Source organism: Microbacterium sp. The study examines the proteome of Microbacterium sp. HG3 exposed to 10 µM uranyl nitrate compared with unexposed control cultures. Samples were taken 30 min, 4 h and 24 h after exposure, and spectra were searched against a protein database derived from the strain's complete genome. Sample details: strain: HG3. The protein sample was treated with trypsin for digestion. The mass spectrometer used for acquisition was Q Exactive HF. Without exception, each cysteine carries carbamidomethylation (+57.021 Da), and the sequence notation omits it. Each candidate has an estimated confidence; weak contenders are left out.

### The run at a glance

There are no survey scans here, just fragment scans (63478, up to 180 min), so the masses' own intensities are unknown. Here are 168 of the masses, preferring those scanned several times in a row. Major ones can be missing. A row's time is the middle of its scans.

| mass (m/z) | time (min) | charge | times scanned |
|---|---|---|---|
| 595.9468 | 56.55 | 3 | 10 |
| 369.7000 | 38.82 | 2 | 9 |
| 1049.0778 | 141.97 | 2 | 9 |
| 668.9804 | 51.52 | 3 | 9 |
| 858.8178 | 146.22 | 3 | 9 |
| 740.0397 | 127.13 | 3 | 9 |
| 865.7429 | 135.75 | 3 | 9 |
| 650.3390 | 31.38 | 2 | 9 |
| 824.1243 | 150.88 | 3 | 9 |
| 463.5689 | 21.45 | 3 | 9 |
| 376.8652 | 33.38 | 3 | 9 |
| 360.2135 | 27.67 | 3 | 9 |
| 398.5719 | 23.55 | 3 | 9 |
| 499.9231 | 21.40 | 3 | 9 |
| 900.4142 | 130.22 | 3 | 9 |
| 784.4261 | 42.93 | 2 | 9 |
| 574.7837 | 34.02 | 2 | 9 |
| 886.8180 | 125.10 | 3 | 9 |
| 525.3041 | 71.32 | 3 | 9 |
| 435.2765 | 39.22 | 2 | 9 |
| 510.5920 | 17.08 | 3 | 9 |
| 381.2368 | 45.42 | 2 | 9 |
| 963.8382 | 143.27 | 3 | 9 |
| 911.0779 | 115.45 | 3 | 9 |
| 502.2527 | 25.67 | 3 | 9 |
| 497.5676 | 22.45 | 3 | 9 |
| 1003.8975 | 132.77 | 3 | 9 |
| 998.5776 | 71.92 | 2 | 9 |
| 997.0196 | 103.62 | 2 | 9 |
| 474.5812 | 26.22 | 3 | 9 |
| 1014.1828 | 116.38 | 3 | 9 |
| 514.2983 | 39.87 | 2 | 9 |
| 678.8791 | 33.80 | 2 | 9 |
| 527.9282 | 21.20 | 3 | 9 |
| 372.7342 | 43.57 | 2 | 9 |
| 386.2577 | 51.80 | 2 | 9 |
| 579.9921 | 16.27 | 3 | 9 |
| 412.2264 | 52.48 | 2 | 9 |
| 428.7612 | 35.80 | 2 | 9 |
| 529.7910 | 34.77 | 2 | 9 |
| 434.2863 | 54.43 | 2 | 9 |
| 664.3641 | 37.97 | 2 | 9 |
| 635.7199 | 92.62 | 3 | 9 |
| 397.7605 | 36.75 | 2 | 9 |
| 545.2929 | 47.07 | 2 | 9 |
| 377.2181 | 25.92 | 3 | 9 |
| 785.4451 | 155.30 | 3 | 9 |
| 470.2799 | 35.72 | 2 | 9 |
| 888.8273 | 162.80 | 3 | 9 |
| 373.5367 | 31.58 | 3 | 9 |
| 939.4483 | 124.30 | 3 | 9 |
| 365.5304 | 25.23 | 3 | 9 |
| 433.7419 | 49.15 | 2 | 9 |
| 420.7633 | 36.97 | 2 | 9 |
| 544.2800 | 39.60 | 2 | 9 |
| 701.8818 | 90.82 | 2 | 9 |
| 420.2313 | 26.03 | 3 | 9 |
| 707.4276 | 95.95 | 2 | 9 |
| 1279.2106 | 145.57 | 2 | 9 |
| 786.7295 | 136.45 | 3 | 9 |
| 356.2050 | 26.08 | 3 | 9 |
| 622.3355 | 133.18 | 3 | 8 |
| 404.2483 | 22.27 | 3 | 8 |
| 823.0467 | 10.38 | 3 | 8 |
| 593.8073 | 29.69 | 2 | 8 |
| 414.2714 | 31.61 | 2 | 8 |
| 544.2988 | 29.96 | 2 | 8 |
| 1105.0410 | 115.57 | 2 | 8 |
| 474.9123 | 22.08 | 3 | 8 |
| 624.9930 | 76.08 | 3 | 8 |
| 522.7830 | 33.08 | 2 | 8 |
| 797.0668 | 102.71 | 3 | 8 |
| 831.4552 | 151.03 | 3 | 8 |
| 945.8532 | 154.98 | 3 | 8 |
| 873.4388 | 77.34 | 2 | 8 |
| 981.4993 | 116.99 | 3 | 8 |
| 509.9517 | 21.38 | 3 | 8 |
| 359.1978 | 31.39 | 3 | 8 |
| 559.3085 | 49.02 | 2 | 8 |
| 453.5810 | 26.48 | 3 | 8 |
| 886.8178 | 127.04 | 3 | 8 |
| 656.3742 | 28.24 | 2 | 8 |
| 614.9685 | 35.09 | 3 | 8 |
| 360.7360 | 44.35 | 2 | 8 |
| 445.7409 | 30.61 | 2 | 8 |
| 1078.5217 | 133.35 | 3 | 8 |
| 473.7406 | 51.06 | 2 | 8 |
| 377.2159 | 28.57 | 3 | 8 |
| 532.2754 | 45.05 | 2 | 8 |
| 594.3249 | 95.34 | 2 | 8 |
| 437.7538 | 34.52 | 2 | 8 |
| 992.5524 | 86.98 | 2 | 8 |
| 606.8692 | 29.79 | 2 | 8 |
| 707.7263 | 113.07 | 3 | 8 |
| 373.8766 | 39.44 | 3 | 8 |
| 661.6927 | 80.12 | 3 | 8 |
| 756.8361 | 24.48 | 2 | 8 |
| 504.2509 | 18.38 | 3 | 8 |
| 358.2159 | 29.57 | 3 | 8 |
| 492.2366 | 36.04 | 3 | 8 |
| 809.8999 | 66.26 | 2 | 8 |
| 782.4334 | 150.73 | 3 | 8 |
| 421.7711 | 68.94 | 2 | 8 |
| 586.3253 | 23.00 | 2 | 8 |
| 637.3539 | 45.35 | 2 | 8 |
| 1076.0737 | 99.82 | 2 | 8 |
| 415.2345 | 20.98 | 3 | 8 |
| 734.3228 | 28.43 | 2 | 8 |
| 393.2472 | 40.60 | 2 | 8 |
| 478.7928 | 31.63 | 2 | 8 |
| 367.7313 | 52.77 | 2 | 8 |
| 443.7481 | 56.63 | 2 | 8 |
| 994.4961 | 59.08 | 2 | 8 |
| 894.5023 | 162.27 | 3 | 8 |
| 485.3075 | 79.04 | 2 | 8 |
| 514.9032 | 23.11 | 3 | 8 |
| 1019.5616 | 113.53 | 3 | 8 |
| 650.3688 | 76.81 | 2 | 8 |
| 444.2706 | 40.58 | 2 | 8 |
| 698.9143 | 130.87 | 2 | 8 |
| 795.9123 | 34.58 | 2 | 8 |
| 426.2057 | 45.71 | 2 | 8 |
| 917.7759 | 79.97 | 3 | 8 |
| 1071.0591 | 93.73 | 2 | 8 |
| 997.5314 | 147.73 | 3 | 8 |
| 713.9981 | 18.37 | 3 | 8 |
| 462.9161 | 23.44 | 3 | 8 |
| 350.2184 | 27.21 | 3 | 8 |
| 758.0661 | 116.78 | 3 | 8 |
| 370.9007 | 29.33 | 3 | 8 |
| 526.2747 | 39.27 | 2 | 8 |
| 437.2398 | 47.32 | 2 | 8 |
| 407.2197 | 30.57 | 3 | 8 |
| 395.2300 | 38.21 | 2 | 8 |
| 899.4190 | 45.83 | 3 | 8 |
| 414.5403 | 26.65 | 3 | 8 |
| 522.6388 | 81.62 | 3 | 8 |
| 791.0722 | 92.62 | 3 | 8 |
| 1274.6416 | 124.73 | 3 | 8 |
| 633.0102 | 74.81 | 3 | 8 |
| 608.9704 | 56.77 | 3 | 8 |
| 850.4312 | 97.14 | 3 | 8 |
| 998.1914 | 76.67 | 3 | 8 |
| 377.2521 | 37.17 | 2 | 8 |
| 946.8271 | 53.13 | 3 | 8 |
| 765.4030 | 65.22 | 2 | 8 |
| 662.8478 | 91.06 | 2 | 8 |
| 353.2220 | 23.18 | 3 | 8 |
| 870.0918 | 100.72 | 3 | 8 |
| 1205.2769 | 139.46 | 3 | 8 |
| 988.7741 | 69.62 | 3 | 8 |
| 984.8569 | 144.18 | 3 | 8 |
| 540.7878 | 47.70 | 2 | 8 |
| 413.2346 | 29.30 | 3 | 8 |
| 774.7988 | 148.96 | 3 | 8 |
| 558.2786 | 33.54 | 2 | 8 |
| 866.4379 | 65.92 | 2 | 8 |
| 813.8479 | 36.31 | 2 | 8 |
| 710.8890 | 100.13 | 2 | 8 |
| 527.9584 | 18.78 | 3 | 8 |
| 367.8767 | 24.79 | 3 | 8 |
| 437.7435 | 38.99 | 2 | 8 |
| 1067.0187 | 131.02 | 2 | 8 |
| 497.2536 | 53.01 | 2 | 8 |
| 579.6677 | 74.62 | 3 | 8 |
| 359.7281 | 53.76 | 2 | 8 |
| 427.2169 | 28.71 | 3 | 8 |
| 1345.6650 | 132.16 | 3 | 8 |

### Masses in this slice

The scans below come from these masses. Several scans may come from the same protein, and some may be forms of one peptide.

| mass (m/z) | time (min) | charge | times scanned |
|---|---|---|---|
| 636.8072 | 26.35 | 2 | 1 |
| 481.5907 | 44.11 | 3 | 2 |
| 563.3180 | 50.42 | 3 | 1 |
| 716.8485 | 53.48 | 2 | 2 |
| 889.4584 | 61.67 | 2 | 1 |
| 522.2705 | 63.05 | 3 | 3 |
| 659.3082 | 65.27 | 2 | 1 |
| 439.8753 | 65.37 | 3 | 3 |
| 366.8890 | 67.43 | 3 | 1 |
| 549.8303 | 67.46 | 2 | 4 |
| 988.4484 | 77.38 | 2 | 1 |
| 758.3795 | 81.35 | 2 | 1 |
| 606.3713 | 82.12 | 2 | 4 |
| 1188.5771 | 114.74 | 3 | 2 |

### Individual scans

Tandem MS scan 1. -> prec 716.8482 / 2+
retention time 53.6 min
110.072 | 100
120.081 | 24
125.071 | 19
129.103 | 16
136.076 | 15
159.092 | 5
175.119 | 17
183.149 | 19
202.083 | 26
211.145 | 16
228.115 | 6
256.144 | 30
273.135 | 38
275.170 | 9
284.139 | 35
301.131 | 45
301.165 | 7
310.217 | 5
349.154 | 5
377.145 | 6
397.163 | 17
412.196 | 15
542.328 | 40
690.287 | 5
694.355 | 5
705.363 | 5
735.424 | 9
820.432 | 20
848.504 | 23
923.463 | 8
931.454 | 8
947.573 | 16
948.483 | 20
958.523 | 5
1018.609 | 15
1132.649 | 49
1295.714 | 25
Call: SNPWQYDPAVGAK (high, 90%)
Annotation: 275.170 y_3+, 542.328 y_6+, 820.432 y_8+, 948.483 y_9+, 202.083 b_2+, 129.103 y_1-H2O+, 931.454 y_9-NH3+, 136.076 imm. Y, 159.092 imm. W
Probable co-eluting peptide: HYNAVIFATGAIR, charge 2, m/z 716.89; its peaks: 175.119 y_1+, 301.131 b_2+, 848.504 y_8+, 947.573 y_9+, 1018.609 y_10+, 1132.649 y_11+, 1295.714 y_12+

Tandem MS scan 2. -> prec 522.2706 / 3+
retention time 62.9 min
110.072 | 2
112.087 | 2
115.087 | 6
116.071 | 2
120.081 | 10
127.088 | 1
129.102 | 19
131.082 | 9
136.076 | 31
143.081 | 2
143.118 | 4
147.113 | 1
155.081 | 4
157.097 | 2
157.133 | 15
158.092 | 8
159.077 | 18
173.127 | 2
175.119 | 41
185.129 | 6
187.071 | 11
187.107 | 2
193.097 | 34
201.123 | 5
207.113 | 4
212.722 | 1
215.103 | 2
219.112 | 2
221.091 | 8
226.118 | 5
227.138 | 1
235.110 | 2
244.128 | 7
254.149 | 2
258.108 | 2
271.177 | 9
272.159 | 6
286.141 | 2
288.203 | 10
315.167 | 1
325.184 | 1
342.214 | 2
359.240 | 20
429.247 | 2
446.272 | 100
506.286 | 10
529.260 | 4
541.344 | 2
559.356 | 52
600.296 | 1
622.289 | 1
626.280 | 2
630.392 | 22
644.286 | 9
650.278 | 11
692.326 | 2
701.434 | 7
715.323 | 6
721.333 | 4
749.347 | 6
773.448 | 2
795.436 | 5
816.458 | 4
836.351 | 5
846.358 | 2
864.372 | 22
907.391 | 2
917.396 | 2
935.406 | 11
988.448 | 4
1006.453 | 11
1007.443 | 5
Call: GYDKGEVDAALSALR (very high, 99%)
Annotation: 175.119 y_1+, 288.203 y_2+, 359.240 y_3+, 446.272 y_4+, 559.356 y_5+, 630.392 y_6+, 701.434 y_7+, 816.458 y_8+, 221.091 b_2+, 650.278 b_6+, 749.347 b_7+, 864.372 b_8+, 935.406 b_9+, 1006.453 b_10+, 158.092 y_1-NH3+, 271.177 y_2-NH3+, 342.214 y_3-NH3+, 429.247 y_4-NH3+, 541.344 y_5-H2O+, 846.358 b_8-H2O+, 917.396 b_9-H2O+, 193.097 a_2+, 115.087 int(AA-CO), 131.082 int(SA-CO), 143.081 int(AA), 157.133 int(AL-CO), 159.077 int(SA), 173.127 int(LS-CO), 185.129 int(AL), 187.071 int(GE), 187.107 int(VD-CO), 201.123 int(LS), 215.103 int(VD), 244.128 int(DK), 254.149 int(ALS-H2O), 258.108 int(DAA), 272.159 int(ALS), 286.141 int(GEV), 315.167 int(KGE), 112.087 imm. R-NH3, 136.076 imm. Y

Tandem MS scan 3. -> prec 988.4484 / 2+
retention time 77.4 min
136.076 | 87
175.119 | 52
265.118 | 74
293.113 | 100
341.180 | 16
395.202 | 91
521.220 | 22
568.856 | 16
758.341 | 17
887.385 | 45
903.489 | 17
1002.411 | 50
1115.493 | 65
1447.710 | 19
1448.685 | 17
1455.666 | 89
Call: YEIDPDKLDEFTDYGR (very high, 99%)
Annotation: 175.119 y_1+, 395.202 y_3+, 758.341 y_6+, 887.385 y_7+, 1002.411 y_8+, 1115.493 y_9+, 1455.666 y_12+, 293.113 b_2+, 521.220 b_4+, 265.118 a_2+, 341.180 int(PDK), 136.076 imm. Y

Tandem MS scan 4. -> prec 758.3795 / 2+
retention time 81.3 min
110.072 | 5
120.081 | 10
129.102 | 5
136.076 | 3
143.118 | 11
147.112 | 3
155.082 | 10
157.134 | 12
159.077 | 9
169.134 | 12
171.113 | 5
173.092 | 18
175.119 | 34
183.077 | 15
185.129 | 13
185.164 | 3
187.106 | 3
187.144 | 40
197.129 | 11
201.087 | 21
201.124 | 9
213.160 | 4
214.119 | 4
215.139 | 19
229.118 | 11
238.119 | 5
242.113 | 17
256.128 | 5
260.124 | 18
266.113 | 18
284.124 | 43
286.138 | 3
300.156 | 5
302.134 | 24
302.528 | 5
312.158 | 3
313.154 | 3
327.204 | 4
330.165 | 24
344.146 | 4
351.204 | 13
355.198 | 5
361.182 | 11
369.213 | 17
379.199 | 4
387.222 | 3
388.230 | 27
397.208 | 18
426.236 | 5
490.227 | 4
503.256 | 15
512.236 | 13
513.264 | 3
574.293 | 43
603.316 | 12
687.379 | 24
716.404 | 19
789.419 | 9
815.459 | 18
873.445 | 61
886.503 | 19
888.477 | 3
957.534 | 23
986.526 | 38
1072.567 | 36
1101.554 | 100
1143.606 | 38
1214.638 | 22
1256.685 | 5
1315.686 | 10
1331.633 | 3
Call: EATIDLDAIADNVR (high, 90%)
Annotation: 175.119 y_1+, 388.230 y_3+, 503.256 y_4+, 574.293 y_5+, 687.379 y_6+, 873.445 y_8+, 986.526 y_9+, 1101.554 y_10+, 1214.638 y_11+, 1315.686 y_12+, 201.087 b_2+, 302.134 b_3+, 183.077 b_2-H2O+, 284.124 b_3-H2O+, 397.208 b_4-H2O+, 512.236 b_5-H2O+, 173.092 a_2+, 157.134 int(AI-CO), 185.129 int(AI), 187.144 int(TI-CO), 197.129 int(TI-H2O), 201.124 int(ID-CO), 214.119 int(NV), 215.139 int(TI), 229.118 int(ID), 300.156 int(LDA), 312.158 int(TID-H2O), 330.165 int(TID), 344.146 int(DLD)

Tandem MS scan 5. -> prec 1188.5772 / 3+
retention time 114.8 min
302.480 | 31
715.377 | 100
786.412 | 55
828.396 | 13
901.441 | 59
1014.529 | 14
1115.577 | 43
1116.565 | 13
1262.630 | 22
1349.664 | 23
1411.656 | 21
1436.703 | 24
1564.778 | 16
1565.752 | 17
Call: GTESGLSGGGGYAAFVM(+15.99)PTVAAGASSFTLDAPAGSLDR as its M+2 isotope (high, 90%)
Annotation: 715.377 y_7+, 786.412 y_8+, 901.441 y_9+, 1014.529 y_10+, 1115.577 y_11+, 1262.630 y_12+, 1349.664 y_13+, 1436.703 y_14+, 1564.778 y_16+, 1565.752 y_33++, 1411.656 b_16+, 1116.565 y_23-H2O++

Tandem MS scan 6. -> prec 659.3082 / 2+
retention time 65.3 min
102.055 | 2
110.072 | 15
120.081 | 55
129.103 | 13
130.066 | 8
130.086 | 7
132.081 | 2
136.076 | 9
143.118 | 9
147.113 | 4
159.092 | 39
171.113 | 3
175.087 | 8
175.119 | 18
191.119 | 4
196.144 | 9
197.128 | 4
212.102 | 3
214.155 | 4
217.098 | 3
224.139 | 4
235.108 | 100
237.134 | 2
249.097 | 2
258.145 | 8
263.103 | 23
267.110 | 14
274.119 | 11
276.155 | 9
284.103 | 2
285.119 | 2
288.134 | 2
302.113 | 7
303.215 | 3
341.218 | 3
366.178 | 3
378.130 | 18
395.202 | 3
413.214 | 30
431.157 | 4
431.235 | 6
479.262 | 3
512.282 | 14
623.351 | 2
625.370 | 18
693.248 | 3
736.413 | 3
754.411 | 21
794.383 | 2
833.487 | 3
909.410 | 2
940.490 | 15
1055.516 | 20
Call: DFDWEIVHEK (very high, 99%)
Annotation: 147.113 y_1+, 276.155 y_2+, 413.214 y_3+, 512.282 y_4+, 625.370 y_5+, 754.411 y_6+, 940.490 y_7+, 1055.516 y_8+, 263.103 b_2+, 378.130 b_3+, 693.248 b_5+, 129.103 y_1-H2O+, 130.086 y_1-NH3+, 258.145 y_2-H2O+, 395.202 y_3-H2O+, 235.108 a_2+, 237.134 int(VH), 249.097 int(HE-H2O), 267.110 int(HE), 274.119 int(DW-CO), 302.113 int(DW), 366.178 int(VHE), 431.157 int(DWE), 479.262 int(EIVH), 102.055 imm. E, 110.072 imm. H, 120.081 imm. F, 159.092 imm. W

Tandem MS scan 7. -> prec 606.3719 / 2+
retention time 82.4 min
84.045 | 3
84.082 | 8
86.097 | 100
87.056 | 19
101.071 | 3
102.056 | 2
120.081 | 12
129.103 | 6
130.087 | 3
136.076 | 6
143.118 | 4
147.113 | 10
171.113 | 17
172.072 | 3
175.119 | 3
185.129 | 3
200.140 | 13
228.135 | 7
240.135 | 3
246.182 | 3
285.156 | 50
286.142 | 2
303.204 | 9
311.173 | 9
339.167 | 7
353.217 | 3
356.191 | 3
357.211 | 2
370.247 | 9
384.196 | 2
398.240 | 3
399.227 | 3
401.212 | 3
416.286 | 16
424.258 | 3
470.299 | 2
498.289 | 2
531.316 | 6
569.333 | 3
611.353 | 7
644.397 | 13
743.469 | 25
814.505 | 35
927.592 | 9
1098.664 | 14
Call: IGNLAVLDLGVK (very high, 98%)
Annotation: 147.113 y_1+, 246.182 y_2+, 303.204 y_3+, 416.286 y_4+, 531.316 y_5+, 644.397 y_6+, 743.469 y_7+, 814.505 y_8+, 927.592 y_9+, 1098.664 y_11+, 171.113 b_2+, 285.156 b_3+, 398.240 b_4+, 129.103 y_1-H2O+, 130.087 y_1-NH3+, 143.118 a_2+, 370.247 a_4+, 172.072 int(GN), 185.129 int(LA), 200.140 int(NL-CO), 228.135 int(NL), 286.142 int(DLG), 356.191 int(GNLA), 399.227 int(AVLD), 84.082 imm. K-NH3, 86.097 imm. L/I, 87.056 imm. N

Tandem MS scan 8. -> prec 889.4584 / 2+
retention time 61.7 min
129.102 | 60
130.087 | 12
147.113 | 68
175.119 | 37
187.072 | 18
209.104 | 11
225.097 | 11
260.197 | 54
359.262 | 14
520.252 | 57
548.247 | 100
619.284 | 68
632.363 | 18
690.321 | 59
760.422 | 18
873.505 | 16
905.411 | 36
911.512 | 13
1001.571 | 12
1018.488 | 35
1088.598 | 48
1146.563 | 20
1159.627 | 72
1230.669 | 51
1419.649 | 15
Call: (-17.03)-QAIDHAASQLGAGESVIK (very high, 99%)
Annotation: 147.113 y_1+, 260.197 y_2+, 359.262 y_3+, 632.363 y_6+, 760.422 y_8+, 873.505 y_9+, 1001.571 y_10+, 1088.598 y_11+, 1159.627 y_12+, 1230.669 y_13+, 548.247 b_5+, 619.284 b_6+, 690.321 b_7+, 905.411 b_9+, 1018.488 b_10+, 1146.563 b_12+, 1419.649 b_15+, 129.102 y_1-H2O+, 130.087 y_1-NH3+, 520.252 a_5+, 187.072 int(GE), 209.104 int(HA)

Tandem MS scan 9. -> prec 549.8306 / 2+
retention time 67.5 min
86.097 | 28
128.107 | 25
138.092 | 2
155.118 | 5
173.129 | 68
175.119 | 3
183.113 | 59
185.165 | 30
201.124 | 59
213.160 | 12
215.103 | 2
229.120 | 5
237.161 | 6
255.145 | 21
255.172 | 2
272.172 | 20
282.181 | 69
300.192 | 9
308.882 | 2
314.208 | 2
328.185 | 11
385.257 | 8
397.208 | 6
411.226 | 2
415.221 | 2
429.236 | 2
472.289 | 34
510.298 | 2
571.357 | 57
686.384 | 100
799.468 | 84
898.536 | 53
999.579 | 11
Call: VTVIDVSLPR (very high, 99%)
Annotation: 175.119 y_1+, 272.172 y_2+, 385.257 y_3+, 472.289 y_4+, 571.357 y_5+, 686.384 y_6+, 799.468 y_7+, 898.536 y_8+, 999.579 y_9+, 201.124 b_2+, 300.192 b_3+, 255.145 y_2-NH3+, 183.113 b_2-H2O+, 282.181 b_3-H2O+, 510.298 b_5-H2O+, 173.129 a_2+, 185.165 int(VI-CO), 213.160 int(VI), 215.103 int(DV), 229.120 int(ID), 314.208 int(TVI), 328.185 int(VID), 415.221 int(IDVS), 429.236 int(TVID), 86.097 imm. L/I

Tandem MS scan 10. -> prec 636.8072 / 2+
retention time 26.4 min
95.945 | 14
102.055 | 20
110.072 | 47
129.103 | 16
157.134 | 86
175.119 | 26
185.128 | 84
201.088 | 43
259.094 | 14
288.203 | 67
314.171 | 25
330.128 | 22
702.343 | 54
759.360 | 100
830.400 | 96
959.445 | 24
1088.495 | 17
Call: LAEEAGPDSDLR (very high, 99%)
Annotation: 175.119 y_1+, 288.203 y_2+, 702.343 y_6+, 759.360 y_7+, 830.400 y_8+, 959.445 y_9+, 1088.495 y_10+, 185.128 b_2+, 314.171 b_3+, 157.134 a_2+, 201.088 int(AE), 259.094 int(EE), 330.128 int(AEE), 102.055 imm. E

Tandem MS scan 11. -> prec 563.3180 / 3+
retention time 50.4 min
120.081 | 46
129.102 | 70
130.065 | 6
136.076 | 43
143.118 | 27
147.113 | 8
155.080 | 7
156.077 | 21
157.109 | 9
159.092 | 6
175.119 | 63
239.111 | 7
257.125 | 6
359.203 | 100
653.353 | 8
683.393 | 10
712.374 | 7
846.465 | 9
Call: RIWVAGYIVRDPSR (high, 90%)
Annotation: 175.119 y_1+, 359.203 y_3+, 683.393 b_6+, 846.465 b_7+, 157.109 y_1-H2O+, 712.374 y_6-NH3+, 136.076 imm. Y, 159.092 imm. W

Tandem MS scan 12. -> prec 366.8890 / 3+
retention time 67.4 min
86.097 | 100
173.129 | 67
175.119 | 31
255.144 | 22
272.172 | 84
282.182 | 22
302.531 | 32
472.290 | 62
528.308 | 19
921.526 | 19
The same neutral mass as scan 9, in a different charge state and at about the same time. Shared peaks include scan 9's y_1+, y_2+ and y_4+.
Call: VTVIDVSLPR (high, 90%)
Annotation: 175.119 y_1+, 272.172 y_2+, 472.290 y_4+, 528.308 b_5+, 255.144 y_2-NH3+, 282.182 b_3-H2O+, 173.129 a_2+, 86.097 imm. L/I

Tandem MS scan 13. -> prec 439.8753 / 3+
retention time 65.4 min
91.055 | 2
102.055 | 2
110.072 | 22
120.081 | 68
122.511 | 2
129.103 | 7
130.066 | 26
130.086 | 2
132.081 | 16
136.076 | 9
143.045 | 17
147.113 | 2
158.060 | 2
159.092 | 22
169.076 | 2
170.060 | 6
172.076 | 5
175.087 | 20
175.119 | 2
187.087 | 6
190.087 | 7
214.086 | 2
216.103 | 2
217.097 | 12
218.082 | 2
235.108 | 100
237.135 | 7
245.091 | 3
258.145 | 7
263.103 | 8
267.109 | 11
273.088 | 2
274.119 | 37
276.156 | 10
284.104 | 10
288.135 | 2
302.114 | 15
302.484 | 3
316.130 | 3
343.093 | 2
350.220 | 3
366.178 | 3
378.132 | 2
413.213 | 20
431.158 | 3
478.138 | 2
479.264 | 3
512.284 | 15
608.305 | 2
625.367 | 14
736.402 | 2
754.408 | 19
The same neutral mass as scan 6, at another charge and at about the same time. Recurring here: that scan's b_2+, b_3+, y_1+, y_2+, y_3+, y_4+, y_5+ and y_6+.
Call: DFDWEIVHEK (very high, 99%)
Annotation: 147.113 y_1+, 276.156 y_2+, 413.213 y_3+, 512.284 y_4+, 625.367 y_5+, 754.408 y_6+, 263.103 b_2+, 378.132 b_3+, 129.103 y_1-H2O+, 130.086 y_1-NH3+, 258.145 y_2-H2O+, 736.402 y_6-H2O+, 245.091 b_2-H2O+, 235.108 a_2+, 237.135 int(VH), 267.109 int(HE), 274.119 int(DW-CO), 288.135 int(WE-CO), 302.114 int(DW), 316.130 int(WE), 350.220 int(IVH), 366.178 int(VHE), 431.158 int(DWE), 479.264 int(EIVH), 102.055 imm. E, 110.072 imm. H, 120.081 imm. F, 159.092 imm. W

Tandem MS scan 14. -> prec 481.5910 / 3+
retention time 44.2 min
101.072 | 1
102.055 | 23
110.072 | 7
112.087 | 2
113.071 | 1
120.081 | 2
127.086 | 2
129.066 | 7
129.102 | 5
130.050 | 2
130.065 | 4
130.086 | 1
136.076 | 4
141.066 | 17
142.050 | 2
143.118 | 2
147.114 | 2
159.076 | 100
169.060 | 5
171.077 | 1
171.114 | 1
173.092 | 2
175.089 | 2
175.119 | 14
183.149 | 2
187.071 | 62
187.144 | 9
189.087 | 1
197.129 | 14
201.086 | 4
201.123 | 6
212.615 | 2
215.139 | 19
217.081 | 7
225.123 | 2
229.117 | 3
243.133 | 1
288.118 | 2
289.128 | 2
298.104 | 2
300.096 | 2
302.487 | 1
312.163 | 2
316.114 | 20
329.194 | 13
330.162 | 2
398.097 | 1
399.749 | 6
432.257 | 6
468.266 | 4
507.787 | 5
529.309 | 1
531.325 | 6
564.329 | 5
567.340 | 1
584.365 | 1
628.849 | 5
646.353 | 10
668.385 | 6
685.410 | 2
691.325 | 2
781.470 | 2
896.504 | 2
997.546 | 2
Call: DAEITDLTVRPGR (very high, 99%)
Annotation: 175.119 y_1+, 329.194 y_3+, 584.365 y_5+, 685.410 y_6+, 399.749 y_7++, 507.787 y_9++, 564.329 y_10++, 628.849 y_11++, 187.071 b_2+, 316.114 b_3+, 312.163 y_3-NH3+, 468.266 y_4-NH3+, 567.340 y_5-NH3+, 668.385 y_6-NH3+, 781.470 y_7-NH3+, 997.546 y_9-NH3+, 169.060 b_2-H2O+, 298.104 b_3-H2O+, 159.076 a_2+, 288.118 a_3+, 173.092 int(AE-CO), 187.144 int(IT-CO), 189.087 int(TD-CO), 197.129 int(IT-H2O), 201.086 int(AE), 201.123 int(TV), 215.139 int(IT), 217.081 int(TD), 225.123 int(EI-H2O), 229.117 int(DL), 243.133 int(EI), 102.055 imm. E, 112.087 imm. R-NH3

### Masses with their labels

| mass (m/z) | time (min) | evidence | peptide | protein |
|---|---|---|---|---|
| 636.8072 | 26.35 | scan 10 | LAEEAGPDSDLR | - |
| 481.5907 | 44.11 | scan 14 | DAEITDLTVRPGR | Short chain dehydrogenase (A0A4Y4B860) |
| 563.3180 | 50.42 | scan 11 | RIWVAGYIVRDPSR | carA |
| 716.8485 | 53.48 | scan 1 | SNPWQYDPAVGAK | - |
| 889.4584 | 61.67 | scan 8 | (-17.03)-QAIDHAASQLGAGESVIK | - |
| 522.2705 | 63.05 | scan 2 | GYDKGEVDAALSALR | - |
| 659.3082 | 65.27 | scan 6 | DFDWEIVHEK | - |
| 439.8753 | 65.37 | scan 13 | DFDWEIVHEK | - |
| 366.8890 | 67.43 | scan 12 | VTVIDVSLPR | - |
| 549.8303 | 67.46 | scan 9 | VTVIDVSLPR | - |
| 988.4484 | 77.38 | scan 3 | YEIDPDKLDEFTDYGR | - |
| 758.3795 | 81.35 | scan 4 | EATIDLDAIADNVR | - |
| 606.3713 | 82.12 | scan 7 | IGNLAVLDLGVK | carA |
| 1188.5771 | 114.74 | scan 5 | GTESGLSGGGGYAAFVM(+15.99)PTVAAGASSFTLDAPAGSLDR as its M+2 isotope | - |

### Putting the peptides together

- Scans 7 and 11: 2 peptides of Carbamoyl phosphate synthase small chain (carA, A0A4Y4B5E5, Microbacterium maritypicum). These scans cover residues 88-101 and 193-204 of its 392 residues.